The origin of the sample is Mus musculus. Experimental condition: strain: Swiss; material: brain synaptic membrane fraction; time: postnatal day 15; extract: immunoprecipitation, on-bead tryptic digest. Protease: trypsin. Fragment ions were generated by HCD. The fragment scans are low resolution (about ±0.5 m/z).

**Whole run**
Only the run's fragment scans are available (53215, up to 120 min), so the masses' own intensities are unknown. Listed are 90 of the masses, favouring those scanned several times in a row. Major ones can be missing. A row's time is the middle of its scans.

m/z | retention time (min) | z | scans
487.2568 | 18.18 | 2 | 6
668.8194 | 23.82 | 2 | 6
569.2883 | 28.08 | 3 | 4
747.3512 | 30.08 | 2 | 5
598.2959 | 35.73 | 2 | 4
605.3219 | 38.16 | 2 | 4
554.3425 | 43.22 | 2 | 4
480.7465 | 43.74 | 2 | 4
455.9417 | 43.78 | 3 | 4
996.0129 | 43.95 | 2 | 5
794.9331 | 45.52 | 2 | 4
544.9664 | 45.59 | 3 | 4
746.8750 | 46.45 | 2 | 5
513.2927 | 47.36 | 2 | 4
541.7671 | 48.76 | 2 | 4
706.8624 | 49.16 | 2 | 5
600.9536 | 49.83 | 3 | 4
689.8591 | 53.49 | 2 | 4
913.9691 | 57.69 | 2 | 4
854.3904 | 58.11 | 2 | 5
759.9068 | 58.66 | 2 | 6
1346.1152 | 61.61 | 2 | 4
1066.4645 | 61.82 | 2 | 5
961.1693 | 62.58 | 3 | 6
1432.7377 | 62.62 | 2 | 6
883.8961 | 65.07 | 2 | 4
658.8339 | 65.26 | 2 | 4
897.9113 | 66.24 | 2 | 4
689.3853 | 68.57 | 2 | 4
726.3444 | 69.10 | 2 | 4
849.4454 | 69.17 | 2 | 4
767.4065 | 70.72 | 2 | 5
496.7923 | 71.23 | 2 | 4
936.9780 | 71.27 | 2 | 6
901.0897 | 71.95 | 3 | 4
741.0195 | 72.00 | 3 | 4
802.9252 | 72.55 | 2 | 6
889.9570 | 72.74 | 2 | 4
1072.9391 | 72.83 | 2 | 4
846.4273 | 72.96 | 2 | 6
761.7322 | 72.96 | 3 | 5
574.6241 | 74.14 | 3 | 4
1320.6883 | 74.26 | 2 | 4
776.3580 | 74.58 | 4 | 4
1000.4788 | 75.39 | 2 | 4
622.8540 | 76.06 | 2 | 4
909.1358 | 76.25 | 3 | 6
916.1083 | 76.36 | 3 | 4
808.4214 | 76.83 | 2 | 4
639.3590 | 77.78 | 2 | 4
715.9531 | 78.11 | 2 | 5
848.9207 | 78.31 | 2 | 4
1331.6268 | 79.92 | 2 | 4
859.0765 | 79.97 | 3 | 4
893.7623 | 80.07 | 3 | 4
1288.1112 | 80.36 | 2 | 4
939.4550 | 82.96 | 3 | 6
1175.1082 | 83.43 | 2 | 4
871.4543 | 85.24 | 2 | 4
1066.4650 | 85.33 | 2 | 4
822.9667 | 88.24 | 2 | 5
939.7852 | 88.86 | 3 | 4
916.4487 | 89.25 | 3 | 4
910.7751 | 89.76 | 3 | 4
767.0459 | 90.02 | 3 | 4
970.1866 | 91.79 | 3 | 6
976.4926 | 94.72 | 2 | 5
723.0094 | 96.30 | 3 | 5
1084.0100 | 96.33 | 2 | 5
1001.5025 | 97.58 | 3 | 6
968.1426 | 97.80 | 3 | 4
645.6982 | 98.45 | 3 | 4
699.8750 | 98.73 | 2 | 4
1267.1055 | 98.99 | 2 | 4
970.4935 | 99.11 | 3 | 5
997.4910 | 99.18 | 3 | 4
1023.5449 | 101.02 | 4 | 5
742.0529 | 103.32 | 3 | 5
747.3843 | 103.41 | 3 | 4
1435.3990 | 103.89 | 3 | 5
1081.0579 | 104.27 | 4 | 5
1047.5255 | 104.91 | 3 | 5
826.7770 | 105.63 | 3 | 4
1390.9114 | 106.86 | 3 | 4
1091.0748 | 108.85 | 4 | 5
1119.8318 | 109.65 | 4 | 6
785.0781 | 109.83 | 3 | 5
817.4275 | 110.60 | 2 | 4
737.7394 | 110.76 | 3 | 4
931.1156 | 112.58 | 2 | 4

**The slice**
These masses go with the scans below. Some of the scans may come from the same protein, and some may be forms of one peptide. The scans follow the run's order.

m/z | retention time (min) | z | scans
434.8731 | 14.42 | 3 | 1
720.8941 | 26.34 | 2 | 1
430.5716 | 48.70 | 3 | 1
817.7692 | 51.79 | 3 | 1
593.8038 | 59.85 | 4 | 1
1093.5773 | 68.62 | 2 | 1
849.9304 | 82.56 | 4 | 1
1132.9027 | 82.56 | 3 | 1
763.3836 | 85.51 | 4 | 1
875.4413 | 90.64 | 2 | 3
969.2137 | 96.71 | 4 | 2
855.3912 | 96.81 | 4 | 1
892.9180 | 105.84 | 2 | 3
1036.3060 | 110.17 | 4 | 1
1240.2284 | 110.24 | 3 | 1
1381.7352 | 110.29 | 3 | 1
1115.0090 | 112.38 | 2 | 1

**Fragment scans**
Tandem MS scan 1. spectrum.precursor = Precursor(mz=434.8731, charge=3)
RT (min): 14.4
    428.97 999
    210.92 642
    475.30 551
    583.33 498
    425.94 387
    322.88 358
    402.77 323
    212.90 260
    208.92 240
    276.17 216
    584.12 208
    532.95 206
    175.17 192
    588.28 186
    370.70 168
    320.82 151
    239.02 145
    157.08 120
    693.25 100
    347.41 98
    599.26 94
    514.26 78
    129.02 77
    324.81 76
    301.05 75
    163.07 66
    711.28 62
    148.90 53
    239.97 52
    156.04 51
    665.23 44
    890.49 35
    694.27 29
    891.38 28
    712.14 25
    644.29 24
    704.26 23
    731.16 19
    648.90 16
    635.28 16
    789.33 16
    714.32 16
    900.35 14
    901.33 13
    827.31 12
Fragment matches: {"428.97": "p-H2O+++", "210.92": "a2+", "475.30": "y8++", "583.33": "y10++", "276.17": "y2+", "532.95": "y9++", "175.17": "y1+", "239.02": "b2+", "157.08": "y1-H2O+", "599.26": "y5+", "514.26": "b9++", "704.26": "b6+"}
Peptide candidates:
- HTDGHRHGETR - fairly high, 85%
- none of these - very low, 15%

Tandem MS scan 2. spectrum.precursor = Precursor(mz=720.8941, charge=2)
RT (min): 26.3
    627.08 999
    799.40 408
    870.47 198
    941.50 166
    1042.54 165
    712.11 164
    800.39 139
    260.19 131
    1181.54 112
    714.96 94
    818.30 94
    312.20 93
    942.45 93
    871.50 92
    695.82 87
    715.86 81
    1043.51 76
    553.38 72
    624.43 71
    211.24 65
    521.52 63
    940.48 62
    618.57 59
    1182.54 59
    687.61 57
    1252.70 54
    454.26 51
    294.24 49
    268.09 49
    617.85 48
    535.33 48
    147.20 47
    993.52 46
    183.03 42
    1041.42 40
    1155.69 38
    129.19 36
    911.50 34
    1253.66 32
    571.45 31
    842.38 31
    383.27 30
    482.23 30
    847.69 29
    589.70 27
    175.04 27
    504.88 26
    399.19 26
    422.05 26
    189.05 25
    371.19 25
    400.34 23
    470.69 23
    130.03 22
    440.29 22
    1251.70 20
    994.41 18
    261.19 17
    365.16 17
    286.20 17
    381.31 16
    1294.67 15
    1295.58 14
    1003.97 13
Fragment matches: {"627.08": "y13++", "799.40": "y8+", "870.47": "y9+", "941.50": "y10+", "1042.54": "y11+", "712.11": "p-H2O++", "800.39": "y8+ isotope", "260.19": "y2+", "1181.54": "b13+", "942.45": "y10+ isotope", "871.50": "y9+ isotope", "1043.51": "y11+ isotope", "553.38": "b6-H2O+", "624.43": "b7-H2O+", "1182.54": "b13+ isotope", "1252.70": "y13+", "268.09": "b3-H2O+", "147.20": "y1+", "1155.69": "y12+", "1253.66": "y13+ isotope", "482.23": "b5-H2O+", "399.19": "b4+", "189.05": "b2+", "371.19": "a4+", "286.20": "b3+", "1294.67": "b14+", "1295.58": "b14+ isotope"}
Peptide candidates:
- STPLTAAPGGRGDLK - high, 99%

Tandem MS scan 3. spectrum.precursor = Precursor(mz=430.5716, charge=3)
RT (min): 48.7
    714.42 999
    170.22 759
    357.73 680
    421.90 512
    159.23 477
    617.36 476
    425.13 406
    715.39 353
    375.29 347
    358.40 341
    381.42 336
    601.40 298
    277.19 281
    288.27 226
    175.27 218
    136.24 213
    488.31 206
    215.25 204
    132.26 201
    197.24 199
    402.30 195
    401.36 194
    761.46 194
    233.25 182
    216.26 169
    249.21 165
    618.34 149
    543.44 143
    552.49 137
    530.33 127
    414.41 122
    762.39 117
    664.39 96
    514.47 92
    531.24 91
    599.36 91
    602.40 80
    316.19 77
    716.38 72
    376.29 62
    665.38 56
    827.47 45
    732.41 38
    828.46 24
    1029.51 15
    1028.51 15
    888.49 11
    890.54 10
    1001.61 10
Fragment matches: {"714.42": "y6+", "357.73": "y6++", "159.23": "W immonium", "617.36": "y5+", "715.39": "y6+ isotope", "288.27": "y2+", "175.27": "y1+", "402.30": "y3+", "618.34": "y5+ isotope", "543.44": "y9-H2O++", "552.49": "y9++", "530.33": "y4+", "414.41": "y7++", "599.36": "y5-H2O+", "316.19": "b2+", "827.47": "y7+", "732.41": "a6+", "828.46": "y7+ isotope", "888.49": "b7+"}
Peptide candidates:
- WEFIPSKNLR - high, 99%

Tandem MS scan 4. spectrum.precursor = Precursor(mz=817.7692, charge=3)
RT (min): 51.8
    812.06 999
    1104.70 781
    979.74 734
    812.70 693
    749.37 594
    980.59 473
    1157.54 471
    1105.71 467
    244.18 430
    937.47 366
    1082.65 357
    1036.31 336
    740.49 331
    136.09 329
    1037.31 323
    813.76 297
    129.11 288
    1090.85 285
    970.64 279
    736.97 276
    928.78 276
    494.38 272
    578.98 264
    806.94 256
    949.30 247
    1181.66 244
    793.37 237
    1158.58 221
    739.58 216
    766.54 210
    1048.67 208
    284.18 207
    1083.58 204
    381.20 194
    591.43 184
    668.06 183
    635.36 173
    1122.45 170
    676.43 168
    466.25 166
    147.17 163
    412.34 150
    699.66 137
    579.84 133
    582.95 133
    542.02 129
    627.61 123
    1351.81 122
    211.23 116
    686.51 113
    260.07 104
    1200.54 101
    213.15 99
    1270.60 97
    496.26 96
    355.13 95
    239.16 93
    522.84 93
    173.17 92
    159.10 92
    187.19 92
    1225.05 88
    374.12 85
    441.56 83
Fragment matches: {"812.06": "p-H2O+++", "1104.70": "y20++", "979.74": "y18++", "1157.54": "b12+", "244.18": "b3+", "937.47": "b10+", "1082.65": "y9+", "1036.31": "y19++", "136.09": "Y immonium", "129.11": "a2+ or y1-H2O+", "970.64": "y18-H2O++", "736.97": "y20+++", "494.38": "b5+", "806.94": "b16++", "1181.66": "y10+", "1158.58": "b12+ isotope", "284.18": "y2+", "1083.58": "y9+ isotope", "381.20": "b4+", "591.43": "y10++", "676.43": "y12++ or b14-H2O++", "147.17": "y1+", "412.34": "y3+", "542.02": "y9++ or b11-H2O++", "1351.81": "y12+", "1270.60": "b13+", "355.13": "b8++"}
Peptide candidates:
- VGSHITGGDIYGIVNENSLIKHK - high, 99%

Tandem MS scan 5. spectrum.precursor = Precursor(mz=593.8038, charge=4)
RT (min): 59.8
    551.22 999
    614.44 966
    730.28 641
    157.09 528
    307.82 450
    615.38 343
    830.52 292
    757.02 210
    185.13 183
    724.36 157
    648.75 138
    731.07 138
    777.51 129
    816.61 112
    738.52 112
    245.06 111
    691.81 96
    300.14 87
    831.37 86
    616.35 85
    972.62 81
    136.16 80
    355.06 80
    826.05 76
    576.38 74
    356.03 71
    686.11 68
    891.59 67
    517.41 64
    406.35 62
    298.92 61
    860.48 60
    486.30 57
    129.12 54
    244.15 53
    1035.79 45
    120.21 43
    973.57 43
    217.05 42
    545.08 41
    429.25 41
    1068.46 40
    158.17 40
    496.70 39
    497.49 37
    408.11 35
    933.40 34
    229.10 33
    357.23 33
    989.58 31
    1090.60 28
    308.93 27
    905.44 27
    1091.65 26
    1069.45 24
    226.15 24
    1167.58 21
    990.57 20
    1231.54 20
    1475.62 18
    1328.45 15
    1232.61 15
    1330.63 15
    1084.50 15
Fragment matches: {"614.44": "y5+", "730.28": "y17+++", "157.09": "a2+", "307.82": "y5++", "615.38": "y5+ isotope", "830.52": "b13++", "757.02": "b12++", "185.13": "b2+", "724.36": "y17-H2O+++ or y17-NH3+++", "648.75": "y15+++", "691.81": "y16+++", "300.14": "b3+", "972.62": "y15++ or y8-NH3+", "136.16": "Y immonium", "517.41": "y4+", "860.48": "y7+", "129.12": "y1-H2O+", "120.21": "F immonium", "429.25": "b4+", "989.58": "y8+", "1090.60": "y9+", "990.57": "y8+ isotope"}
Peptide candidates:
- ALDEYYDKHFTEFVPLRTK - high, 99%

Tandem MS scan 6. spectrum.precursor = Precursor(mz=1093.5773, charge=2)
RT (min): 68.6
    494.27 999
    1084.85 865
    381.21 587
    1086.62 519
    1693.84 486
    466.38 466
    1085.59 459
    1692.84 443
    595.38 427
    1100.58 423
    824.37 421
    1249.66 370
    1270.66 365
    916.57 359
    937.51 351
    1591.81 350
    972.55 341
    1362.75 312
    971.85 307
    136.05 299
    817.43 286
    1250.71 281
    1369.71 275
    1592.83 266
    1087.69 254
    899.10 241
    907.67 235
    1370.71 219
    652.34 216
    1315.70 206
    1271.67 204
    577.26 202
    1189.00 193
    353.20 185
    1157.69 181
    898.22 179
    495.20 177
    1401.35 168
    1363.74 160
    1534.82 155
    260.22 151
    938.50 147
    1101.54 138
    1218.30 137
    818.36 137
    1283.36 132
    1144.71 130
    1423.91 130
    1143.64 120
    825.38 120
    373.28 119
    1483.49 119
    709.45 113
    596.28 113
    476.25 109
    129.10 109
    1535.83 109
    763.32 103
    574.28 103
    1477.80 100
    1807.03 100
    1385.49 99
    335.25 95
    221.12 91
Against scan 4, this peptide measures about 265.15 Da lighter. Recurring here: scan 4's b4+, b5+, b10+, b12+ and b13+. Moved by the same mass, divided by the ion's charge: scan 4's y9+ to 817.43 (y7+ here), y10+ to 916.57 (y8+ here), y12+ to 1086.62 (y10+ here), y20++ to 971.85 (y18++ here).
Fragment matches: {"494.27": "b5+", "1084.85": "p-H2O++", "381.21": "b4+", "1086.62": "y10+", "1693.84": "y16+ isotope", "466.38": "a5+", "1692.84": "y16+", "595.38": "b6+", "1100.58": "b11+", "824.37": "b9+", "1249.66": "y11+", "1270.66": "b13+", "916.57": "y8+", "937.51": "b10+", "1591.81": "y15+", "1362.75": "y12+", "971.85": "y18++", "136.05": "Y immonium", "817.43": "y7+", "1250.71": "y11+ isotope", "1369.71": "b14+", "1592.83": "y15+ isotope", "1087.69": "y10+ isotope", "907.67": "b18++", "1370.71": "b14+ isotope", "652.34": "b7+", "1271.67": "b13+ isotope", "577.26": "b6-H2O+", "353.20": "a4+", "1157.69": "b12+", "495.20": "b5+ isotope", "1363.74": "y12+ isotope", "1534.82": "y14+", "260.22": "y2+", "938.50": "b10+ isotope", "1101.54": "b11+ isotope", "818.36": "y7+ isotope", "825.38": "b9+ isotope", "373.28": "y3+", "709.45": "b8+", "596.28": "b6+ isotope", "476.25": "b5-H2O+", "129.10": "a2+ or y1-H2O+", "1535.83": "y14+ isotope", "574.28": "y5+", "1477.80": "y13+"}
Peptide candidates:
- VGSHITGGDIYGIVNENSLIK - high, 99%

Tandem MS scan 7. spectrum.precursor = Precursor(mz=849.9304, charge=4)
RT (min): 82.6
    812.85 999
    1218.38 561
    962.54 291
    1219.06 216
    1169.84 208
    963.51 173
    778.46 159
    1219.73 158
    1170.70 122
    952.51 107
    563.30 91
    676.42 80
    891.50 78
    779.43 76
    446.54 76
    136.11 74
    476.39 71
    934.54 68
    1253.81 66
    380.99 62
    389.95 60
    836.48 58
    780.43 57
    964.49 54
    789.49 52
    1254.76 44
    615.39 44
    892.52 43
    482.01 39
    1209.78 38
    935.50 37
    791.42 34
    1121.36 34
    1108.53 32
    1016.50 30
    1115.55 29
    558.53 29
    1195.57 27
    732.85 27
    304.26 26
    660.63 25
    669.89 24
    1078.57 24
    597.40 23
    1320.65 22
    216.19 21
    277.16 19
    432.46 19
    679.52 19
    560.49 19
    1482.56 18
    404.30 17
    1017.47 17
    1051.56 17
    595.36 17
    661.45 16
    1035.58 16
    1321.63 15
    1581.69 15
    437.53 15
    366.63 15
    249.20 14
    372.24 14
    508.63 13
Fragment matches: {"812.85": "y22+++", "1218.38": "y22++", "962.54": "b9+", "1169.84": "y21++", "963.51": "b9+ isotope", "778.46": "b7+", "891.50": "b8+", "779.43": "b7+ isotope", "446.54": "b8++", "934.54": "a9+", "1253.81": "y23++", "389.95": "b7++", "836.48": "y7+", "615.39": "b6+", "892.52": "b8+ isotope", "482.01": "b9++", "1121.36": "y20++", "1195.57": "b12-H2O+", "1078.57": "y9+", "597.40": "b6-H2O+", "1320.65": "y11+", "404.30": "y3+", "1321.63": "y11+ isotope"}
Peptide candidates:
- NRGSVTYIAPPGNYDASDVVLELEFEGVKEK - fairly high, 90%

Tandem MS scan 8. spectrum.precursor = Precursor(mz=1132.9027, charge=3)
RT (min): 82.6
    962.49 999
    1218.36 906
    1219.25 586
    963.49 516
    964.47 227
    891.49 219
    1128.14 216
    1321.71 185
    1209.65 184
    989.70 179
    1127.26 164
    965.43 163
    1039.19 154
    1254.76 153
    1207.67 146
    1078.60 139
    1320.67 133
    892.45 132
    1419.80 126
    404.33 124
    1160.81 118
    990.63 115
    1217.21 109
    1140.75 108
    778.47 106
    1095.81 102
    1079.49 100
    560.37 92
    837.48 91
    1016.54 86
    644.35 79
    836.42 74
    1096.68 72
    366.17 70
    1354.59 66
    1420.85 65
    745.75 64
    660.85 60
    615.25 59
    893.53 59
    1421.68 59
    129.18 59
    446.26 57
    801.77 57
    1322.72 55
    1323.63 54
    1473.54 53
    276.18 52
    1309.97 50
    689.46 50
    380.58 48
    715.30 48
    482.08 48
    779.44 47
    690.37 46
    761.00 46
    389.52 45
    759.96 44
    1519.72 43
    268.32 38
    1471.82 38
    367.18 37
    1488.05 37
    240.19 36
The same neutral mass as scan 7, in a different charge state and at about the same time. Recurring here: scan 7's b8+, b8++, b9+, y3+, y7+, y9+, y11+ and y22++.
Fragment matches: {"962.49": "b9+", "1218.36": "y22++", "963.49": "b9+ isotope", "891.49": "b8+", "989.70": "b19++", "1127.26": "p-H2O+++", "1039.19": "b20++", "1207.67": "y10+", "1078.60": "y9+", "1320.67": "y11+", "892.45": "b8+ isotope", "1419.80": "y12+", "404.33": "y3+", "778.47": "b7+", "1095.81": "b21++", "1079.49": "y9+ isotope", "560.37": "y5+", "836.42": "y7+", "1354.59": "b25++", "1420.85": "y12+ isotope", "660.85": "y11++", "615.25": "b6+", "129.18": "y1-H2O+", "446.26": "b8++", "276.18": "y2+", "689.46": "y6+", "779.44": "b7+ isotope", "759.96": "y13++"}
Peptide candidates:
- NRGSVTYIAPPGNYDASDVVLELEFEGVKEK - high, 99%

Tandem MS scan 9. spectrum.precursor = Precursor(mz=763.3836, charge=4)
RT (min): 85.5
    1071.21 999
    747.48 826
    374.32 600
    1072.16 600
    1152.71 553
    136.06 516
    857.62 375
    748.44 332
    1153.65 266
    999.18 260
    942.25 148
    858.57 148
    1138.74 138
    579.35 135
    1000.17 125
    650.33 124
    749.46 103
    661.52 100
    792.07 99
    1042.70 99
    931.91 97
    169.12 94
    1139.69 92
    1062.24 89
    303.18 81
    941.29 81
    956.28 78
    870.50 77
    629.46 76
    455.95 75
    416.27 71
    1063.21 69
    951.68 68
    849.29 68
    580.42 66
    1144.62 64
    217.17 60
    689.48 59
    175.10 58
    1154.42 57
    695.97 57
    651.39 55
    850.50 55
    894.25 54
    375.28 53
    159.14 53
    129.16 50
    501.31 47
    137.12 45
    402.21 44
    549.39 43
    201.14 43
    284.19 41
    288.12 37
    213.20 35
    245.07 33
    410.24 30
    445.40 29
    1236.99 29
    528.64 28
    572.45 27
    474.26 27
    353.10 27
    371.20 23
Fragment matches: {"1071.21": "b20++", "747.48": "y7+", "374.32": "y7++", "1152.71": "b21++", "136.06": "Y immonium", "857.62": "b15++", "748.44": "y7+ isotope", "999.18": "b18++", "579.35": "y5+", "650.33": "y6+", "792.07": "b14++", "1042.70": "b19++", "931.91": "y26+++", "1062.24": "b20-H2O++", "303.18": "y3+", "455.95": "y8++", "416.27": "y4+", "580.42": "y5+ isotope", "175.10": "y1+", "651.39": "y6+ isotope"}
Peptide candidates:
- WAEALREISGRLAEMPADSGYPAYLGAR - high, 99%

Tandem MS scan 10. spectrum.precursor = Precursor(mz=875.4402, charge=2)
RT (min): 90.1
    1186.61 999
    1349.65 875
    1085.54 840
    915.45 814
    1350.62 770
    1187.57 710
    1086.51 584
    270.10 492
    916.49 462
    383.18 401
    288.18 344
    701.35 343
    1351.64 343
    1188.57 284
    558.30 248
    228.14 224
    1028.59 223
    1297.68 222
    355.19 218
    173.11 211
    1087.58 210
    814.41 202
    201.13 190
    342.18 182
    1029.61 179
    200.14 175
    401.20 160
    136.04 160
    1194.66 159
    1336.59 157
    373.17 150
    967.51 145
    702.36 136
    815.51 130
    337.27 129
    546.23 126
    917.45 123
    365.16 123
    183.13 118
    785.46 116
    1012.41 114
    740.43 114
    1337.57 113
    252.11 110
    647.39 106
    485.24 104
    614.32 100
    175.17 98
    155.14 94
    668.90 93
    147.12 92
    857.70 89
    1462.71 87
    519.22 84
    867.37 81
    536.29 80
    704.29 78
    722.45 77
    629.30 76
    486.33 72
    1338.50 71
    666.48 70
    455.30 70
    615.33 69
Fragment matches: {"1186.61": "y10+", "1349.65": "y11+", "1085.54": "y9+", "915.45": "y7+", "1350.62": "y11+ isotope", "1187.57": "y10+ isotope", "1086.51": "y9+ isotope", "270.10": "b3-H2O+", "916.49": "y7+ isotope", "383.18": "b4-H2O+", "288.18": "b3+", "701.35": "y5+", "1028.59": "y8+", "173.11": "a2+", "814.41": "y6+", "201.13": "b2+", "1029.61": "y8+ isotope", "401.20": "b4+", "136.04": "Y immonium", "373.17": "a4+", "702.36": "y5+ isotope", "815.51": "y6+ isotope", "546.23": "b5-H2O+", "183.13": "b2-H2O+", "647.39": "b6-H2O+", "485.24": "y3+", "614.32": "y4+", "175.17": "y1+", "1462.71": "y12+", "536.29": "a5+", "704.29": "b7-H2O+", "722.45": "b7+", "666.48": "y11-H2O++"}
Peptide candidates:
- EASIYTGITLSEYFR - high, 99%

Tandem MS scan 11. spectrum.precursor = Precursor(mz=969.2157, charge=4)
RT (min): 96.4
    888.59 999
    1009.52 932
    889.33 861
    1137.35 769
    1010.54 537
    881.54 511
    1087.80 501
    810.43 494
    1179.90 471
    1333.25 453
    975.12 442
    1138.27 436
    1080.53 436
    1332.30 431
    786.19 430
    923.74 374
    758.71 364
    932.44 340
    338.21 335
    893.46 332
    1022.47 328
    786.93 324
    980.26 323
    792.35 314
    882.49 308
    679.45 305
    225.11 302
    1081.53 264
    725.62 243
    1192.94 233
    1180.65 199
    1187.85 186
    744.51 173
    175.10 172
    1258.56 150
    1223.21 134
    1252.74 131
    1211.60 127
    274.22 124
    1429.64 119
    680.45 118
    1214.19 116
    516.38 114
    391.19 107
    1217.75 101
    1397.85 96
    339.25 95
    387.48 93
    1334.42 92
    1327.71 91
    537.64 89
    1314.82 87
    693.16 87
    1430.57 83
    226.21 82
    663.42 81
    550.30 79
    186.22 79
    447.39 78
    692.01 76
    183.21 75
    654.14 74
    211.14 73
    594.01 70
Fragment matches: {"888.59": "b25+++", "1009.52": "y9+", "1137.35": "b21++", "1010.54": "y9+ isotope", "881.54": "y7+", "1087.80": "b20++", "810.43": "y6+", "975.12": "b28+++", "1080.53": "y10+", "1332.30": "b25++", "758.71": "b21+++", "932.44": "b26+++", "1022.47": "b30+++", "882.49": "y7+ isotope", "679.45": "y5+", "1081.53": "y10+ isotope", "725.62": "b20+++", "1187.85": "b22++", "175.10": "y1+", "1223.21": "b23++", "1211.60": "y11+", "274.22": "y2+", "1429.64": "y13+", "680.45": "y5+ isotope", "1214.19": "b23-H2O++", "516.38": "y4+", "1397.85": "b26++", "387.48": "y3+", "537.64": "b9++", "1430.57": "y13+ isotope", "654.14": "b18-H2O+++"}
Peptide candidates:
- IRDEDKESTFGYVHGVSGPVVTACDMAGAAMYELVR - high, 99%

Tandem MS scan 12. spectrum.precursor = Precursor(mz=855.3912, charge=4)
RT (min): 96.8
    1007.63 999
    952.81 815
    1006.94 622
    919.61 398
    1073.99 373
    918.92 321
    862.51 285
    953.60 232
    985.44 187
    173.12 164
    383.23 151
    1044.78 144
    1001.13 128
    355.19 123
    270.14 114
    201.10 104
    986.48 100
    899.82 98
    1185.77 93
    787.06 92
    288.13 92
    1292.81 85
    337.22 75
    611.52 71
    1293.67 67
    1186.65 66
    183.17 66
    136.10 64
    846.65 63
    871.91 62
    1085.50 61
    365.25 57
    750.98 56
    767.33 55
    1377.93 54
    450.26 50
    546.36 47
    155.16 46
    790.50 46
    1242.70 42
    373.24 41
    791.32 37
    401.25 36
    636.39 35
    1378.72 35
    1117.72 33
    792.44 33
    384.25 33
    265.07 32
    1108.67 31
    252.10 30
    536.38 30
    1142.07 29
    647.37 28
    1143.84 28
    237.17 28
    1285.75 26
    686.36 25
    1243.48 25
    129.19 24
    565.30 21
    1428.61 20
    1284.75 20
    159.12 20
Against scan 10, this peptide measures about 1668.67 Da heavier. Shared peaks include scan 10's b2+, b3+ and b4+.
Fragment matches: {"952.81": "y25+++", "1006.94": "y26+++", "1073.99": "y28+++", "918.92": "y24+++", "862.51": "y22+++", "985.44": "y9+", "173.12": "a2+", "383.23": "b4-H2O+", "1044.78": "y27+++", "1001.13": "y26-H2O+++ or y26-NH3+++", "270.14": "b3-H2O+", "201.10": "b2+", "986.48": "y9+ isotope", "899.82": "y23+++", "1185.77": "y20++", "787.06": "y14++", "288.13": "b3+", "1292.81": "y22++", "611.52": "y11++", "183.17": "b2-H2O+", "136.10": "Y immonium", "767.33": "y7+", "1377.93": "y24++", "450.26": "y4+", "546.36": "b5-H2O+", "373.24": "a4+", "401.25": "b4+", "636.39": "y6+", "1142.07": "y19++", "647.37": "b6-H2O+", "565.30": "y5+", "1428.61": "b13+"}
Peptide candidates:
- EASIYTGITLSEYFRDMGYHVSMMADSTSR - high, 99%

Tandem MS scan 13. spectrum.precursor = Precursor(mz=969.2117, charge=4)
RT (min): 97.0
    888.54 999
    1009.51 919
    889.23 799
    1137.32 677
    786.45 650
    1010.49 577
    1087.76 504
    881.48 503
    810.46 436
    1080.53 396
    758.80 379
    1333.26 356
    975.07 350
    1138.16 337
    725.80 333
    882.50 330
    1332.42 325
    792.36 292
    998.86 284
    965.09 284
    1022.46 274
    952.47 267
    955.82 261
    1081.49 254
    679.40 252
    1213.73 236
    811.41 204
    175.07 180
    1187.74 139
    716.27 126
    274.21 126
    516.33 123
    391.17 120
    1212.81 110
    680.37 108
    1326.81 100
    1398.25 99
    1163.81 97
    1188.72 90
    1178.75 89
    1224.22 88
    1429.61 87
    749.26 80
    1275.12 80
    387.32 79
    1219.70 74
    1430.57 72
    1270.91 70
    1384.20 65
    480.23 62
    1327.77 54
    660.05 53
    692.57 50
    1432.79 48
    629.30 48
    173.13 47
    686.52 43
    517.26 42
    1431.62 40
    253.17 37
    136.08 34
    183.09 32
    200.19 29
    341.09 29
The same precursor as scan 11. Recurring here: that scan's y3+, y4+, y5+, y6+, y7+, y9+, y10+ and y13+.
Fragment matches: {"888.54": "b25+++", "1009.51": "y9+", "1137.32": "b21++", "1010.49": "y9+ isotope", "1087.76": "b20++", "881.48": "y7+", "810.46": "y6+", "1080.53": "y10+", "758.80": "b21+++", "975.07": "b28+++", "725.80": "b20+++", "882.50": "y7+ isotope", "1332.42": "b25++", "998.86": "b29+++", "965.09": "p-H2O++++", "1022.46": "b30+++", "952.47": "y8+", "955.82": "b27+++", "1081.49": "y10+ isotope", "679.40": "y5+", "811.41": "y6+ isotope", "175.07": "y1+", "1187.74": "b22++", "274.21": "y2+", "516.33": "y4+", "680.37": "y5+ isotope", "1326.81": "y12+ or y26++", "1178.75": "b22-H2O++", "1429.61": "y13+", "387.32": "y3+", "1430.57": "y13+ isotope", "660.05": "b18+++", "629.30": "b5+", "517.26": "y4+ isotope", "253.17": "b2-NH3+", "136.08": "Y immonium"}
Peptide candidates:
- IRDEDKESTFGYVHGVSGPVVTACDMAGAAMYELVR - high, 99%

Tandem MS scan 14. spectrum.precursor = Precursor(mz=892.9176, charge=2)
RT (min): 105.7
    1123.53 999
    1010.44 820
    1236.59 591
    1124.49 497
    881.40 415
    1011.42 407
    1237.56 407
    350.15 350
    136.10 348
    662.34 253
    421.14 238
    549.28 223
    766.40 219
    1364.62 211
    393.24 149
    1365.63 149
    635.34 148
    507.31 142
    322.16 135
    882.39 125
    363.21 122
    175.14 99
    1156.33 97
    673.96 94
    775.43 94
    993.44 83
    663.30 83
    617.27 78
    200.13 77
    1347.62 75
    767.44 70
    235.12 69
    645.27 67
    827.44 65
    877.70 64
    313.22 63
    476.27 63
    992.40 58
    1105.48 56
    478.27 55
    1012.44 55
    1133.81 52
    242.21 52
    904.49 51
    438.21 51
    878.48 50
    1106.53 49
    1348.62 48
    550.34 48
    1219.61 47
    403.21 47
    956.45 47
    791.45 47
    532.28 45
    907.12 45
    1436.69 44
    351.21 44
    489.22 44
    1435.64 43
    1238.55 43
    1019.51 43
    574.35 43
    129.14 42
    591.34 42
Fragment matches: {"1123.53": "y9+", "1010.44": "y8+", "1236.59": "y10+", "1124.49": "y9+ isotope", "881.40": "y7+", "1011.42": "y8+ isotope", "1237.56": "y10+ isotope", "350.15": "b3+", "136.10": "Y immonium", "662.34": "b6+", "421.14": "b4+", "549.28": "b5+", "766.40": "y6+", "1364.62": "y11+", "393.24": "y3+", "1365.63": "y11+ isotope", "635.34": "y5+", "507.31": "y4+", "322.16": "y2+ or a3+", "882.39": "y7+ isotope", "175.14": "y1+", "673.96": "y11-H2O++", "775.43": "b7+", "993.44": "y8-NH3+", "663.30": "b6+ isotope", "617.27": "y5-H2O+", "1347.62": "y11-NH3+", "767.44": "y6+ isotope", "645.27": "b6-NH3+", "992.40": "y8-H2O+", "1105.48": "y9-H2O+", "904.49": "b8+", "1348.62": "y11-NH3+ isotope", "550.34": "b5+ isotope", "1219.61": "y10-NH3+", "403.21": "b4-H2O+", "532.28": "b5-NH3+", "351.21": "b3+ isotope", "489.22": "y4-H2O+", "1019.51": "b9+"}
Peptide candidates:
- ADYAQLLEDMQNAFR - high, 99%

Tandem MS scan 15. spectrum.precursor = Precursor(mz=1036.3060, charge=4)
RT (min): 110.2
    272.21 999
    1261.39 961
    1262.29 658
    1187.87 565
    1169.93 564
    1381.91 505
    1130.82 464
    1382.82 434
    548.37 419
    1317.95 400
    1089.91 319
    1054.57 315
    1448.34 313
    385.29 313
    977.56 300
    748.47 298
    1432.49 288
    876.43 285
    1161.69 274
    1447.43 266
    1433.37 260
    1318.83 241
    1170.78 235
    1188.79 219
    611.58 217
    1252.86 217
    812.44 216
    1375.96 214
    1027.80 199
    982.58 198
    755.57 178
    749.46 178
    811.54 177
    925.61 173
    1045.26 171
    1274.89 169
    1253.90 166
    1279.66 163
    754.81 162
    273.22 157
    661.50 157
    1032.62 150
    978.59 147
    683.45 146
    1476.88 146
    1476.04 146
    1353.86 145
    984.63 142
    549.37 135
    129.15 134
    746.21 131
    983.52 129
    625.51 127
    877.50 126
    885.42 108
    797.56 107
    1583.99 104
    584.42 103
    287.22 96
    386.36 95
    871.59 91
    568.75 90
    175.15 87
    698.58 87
Fragment matches: {"272.21": "y2+", "1261.39": "y22++", "1187.87": "y21++", "1169.93": "b23++", "1381.91": "y25++", "548.37": "y4+", "1317.95": "y23++", "1089.91": "b32+++", "1054.57": "y29+++", "385.29": "y3+", "977.56": "y8+", "748.47": "y6+", "1432.49": "b28++", "876.43": "y7+", "1447.43": "y26++", "812.44": "b8+", "1375.96": "b27++", "1027.80": "b21++", "982.58": "b10+", "749.46": "y6+ isotope", "811.54": "b17++", "925.61": "b9+", "1045.26": "y18++", "1274.89": "b25++", "1279.66": "y11+", "661.50": "y5+", "978.59": "y8+ isotope", "683.45": "b7+", "1476.04": "b29++", "549.37": "y4+ isotope", "983.52": "b10+ isotope", "625.51": "b13++", "877.50": "y7+ isotope", "584.42": "b6+", "287.22": "b3+", "386.36": "y3+ isotope", "568.75": "b12++", "175.15": "y1+"}
Peptide candidates:
- TGKPLSVELGPGIMGAIFDGIQRPLSDISSQTQSIYIPR - high, 99%

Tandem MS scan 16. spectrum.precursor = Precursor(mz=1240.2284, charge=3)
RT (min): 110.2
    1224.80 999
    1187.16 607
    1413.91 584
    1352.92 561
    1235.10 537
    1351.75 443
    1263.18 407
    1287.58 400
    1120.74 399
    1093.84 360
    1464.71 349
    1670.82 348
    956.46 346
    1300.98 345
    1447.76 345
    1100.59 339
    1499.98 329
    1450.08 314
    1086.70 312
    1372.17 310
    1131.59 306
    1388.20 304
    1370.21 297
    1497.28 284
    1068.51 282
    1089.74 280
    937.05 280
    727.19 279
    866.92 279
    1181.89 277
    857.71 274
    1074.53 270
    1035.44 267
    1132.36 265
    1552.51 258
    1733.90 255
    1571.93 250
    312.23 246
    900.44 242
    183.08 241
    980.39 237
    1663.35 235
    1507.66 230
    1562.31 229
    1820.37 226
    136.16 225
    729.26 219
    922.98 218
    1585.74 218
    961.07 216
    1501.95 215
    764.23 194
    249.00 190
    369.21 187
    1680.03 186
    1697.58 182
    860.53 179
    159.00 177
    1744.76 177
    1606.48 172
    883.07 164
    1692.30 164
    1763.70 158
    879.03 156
Fragment matches: -
Peptide candidates: not identified

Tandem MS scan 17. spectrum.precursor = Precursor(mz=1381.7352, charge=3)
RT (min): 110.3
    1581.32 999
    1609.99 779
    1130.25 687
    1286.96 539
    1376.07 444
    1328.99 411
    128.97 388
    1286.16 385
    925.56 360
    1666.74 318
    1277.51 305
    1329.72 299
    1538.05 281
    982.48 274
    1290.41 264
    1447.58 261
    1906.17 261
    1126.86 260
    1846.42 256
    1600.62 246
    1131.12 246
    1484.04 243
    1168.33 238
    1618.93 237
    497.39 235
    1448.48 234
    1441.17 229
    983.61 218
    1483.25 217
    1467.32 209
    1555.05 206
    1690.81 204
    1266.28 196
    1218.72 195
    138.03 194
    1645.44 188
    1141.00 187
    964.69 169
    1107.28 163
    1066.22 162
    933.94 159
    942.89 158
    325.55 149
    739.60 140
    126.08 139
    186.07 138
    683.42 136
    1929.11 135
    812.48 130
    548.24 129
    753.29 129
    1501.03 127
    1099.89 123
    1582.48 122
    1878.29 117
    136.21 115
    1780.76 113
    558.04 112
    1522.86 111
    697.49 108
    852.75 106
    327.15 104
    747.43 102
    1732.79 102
Fragment matches: {"1581.32": "y29++", "1609.99": "y30++", "1130.25": "y20++", "1328.99": "y37+++", "925.56": "b9+", "1666.74": "y31++", "982.48": "b10+", "1447.58": "y26++", "497.39": "b5+", "983.61": "b10+ isotope", "1467.32": "b29-H2O++", "1690.81": "y15-NH3+", "1266.28": "b25-H2O++", "1218.72": "b24++", "964.69": "b10-H2O+", "942.89": "b19++", "683.42": "b7+", "1929.11": "y36++", "812.48": "b8+", "548.24": "y4+", "136.21": "Y immonium", "1780.76": "y33++"}
Peptide candidates:
- TGKPLSVELGPGIMGAIFDGIQ[Deamidated]RPLSDISSQTQSIYIPR - very low, 25%
- TGKPLSVELGPGIMGAIFDGIQRPLSDISSQTQ[Deamidated]SIYIPR - very low, 20%
- TGKPLSVELGPGIMGAIFDGIQRPLSDISSQ[Deamidated]TQSIYIPR - very low, 20%
- none of these - very low, 35%

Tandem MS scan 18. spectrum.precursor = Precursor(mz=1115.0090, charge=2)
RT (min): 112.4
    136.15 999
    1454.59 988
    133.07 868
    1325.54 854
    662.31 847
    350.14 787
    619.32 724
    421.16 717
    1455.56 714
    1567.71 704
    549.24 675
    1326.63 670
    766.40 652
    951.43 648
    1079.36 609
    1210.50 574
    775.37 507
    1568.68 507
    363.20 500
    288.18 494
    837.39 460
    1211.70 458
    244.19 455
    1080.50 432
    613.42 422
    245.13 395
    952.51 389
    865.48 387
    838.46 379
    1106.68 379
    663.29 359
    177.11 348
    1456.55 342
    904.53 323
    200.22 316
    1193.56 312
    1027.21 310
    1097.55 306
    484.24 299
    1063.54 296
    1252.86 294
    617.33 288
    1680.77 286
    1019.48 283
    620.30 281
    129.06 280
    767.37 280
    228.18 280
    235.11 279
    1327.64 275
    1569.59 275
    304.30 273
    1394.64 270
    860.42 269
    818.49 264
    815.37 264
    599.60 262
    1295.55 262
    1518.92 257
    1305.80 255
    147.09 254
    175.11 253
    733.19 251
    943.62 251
Against scan 14, this peptide measures about 444.18 Da heavier. Recurring here: that scan's b3+, b4+, b5+, b6+, b7+, b8+ and b9+. Shifted by that mass: that scan's y1+ to 619.32 (y5+ here), y3+ to 837.39 (y7+ here), y4+ to 951.43 (y8+ here), y5+ to 1079.36 (y9+ here), y6+ to 1210.50 (y10+ here).
Fragment matches: {"136.15": "Y immonium", "1454.59": "y12+", "1325.54": "y11+", "662.31": "b6+", "350.14": "b3+", "619.32": "y5+", "421.16": "b4+", "1455.56": "y12+ isotope", "1567.71": "y13+", "549.24": "b5+", "1326.63": "y11+ isotope", "766.40": "y6+", "951.43": "y8+", "1079.36": "y9+", "1210.50": "y10+", "775.37": "b7+", "1568.68": "y13+ isotope", "837.39": "y7+", "1211.70": "y10+ isotope", "1080.50": "y9+ isotope", "952.51": "y8+ isotope", "663.29": "b6+ isotope", "904.53": "b8+", "1680.77": "y14+", "1019.48": "b9+", "620.30": "y5+ isotope", "767.37": "y6+ isotope"}
Peptide candidates:
- ADYAQLLEDMQNAFRSLED - high, 99%

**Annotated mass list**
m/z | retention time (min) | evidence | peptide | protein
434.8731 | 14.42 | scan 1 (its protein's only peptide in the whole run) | HTDGHRHGETR | Ddx42 (rests on one peptide)
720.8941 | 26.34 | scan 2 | STPLTAAPGGRGDLK | Vti1b
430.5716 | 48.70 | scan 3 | WEFIPSKNLR | Atp6v1a
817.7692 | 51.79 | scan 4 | VGSHITGGDIYGIVNENSLIKHK | Atp6v1a
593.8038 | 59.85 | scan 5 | ALDEYYDKHFTEFVPLRTK | Atp6v1a
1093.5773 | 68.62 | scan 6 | VGSHITGGDIYGIVNENSLIK | Atp6v1a
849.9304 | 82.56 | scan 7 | NRGSVTYIAPPGNYDASDVVLELEFEGVKEK | Atp6v1a
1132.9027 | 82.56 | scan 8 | NRGSVTYIAPPGNYDASDVVLELEFEGVKEK | Atp6v1a
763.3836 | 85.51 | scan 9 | WAEALREISGRLAEMPADSGYPAYLGAR | Atp6v1a
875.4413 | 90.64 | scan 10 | EASIYTGITLSEYFR | Atp6v1a
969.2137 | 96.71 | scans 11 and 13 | IRDEDKESTFGYVHGVSGPVVTACDMAGAAMYELVR | Atp6v1a
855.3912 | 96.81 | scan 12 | EASIYTGITLSEYFRDMGYHVSMMADSTSR | Atp6v1a
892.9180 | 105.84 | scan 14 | ADYAQLLEDMQNAFR | Atp6v1a
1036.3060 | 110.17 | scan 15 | TGKPLSVELGPGIMGAIFDGIQRPLSDISSQTQSIYIPR | Atp6v1a
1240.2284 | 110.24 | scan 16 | no label | -
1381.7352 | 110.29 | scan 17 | TGKPLSVELGPGIMGAIFDGIQ[Deamidated]RPLSDISSQTQSIYIPR (only a guess) | Atp6v1a, if the peptide is right
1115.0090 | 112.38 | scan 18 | ADYAQLLEDMQNAFRSLED | Atp6v1a

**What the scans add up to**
- Scans 3, 4, 5, 6, 7, 8, 9, 10, 11, 12, 13, 14, 15 and 18: 12 peptides of V-type proton ATPase catalytic subunit A (Atp6v1a, P50516). These scans cover residues 9-44, 82-120, 133-165, 172-202, 324-381, 460-478 and 599-617 of its 617 residues. Scan 17 may belong here too.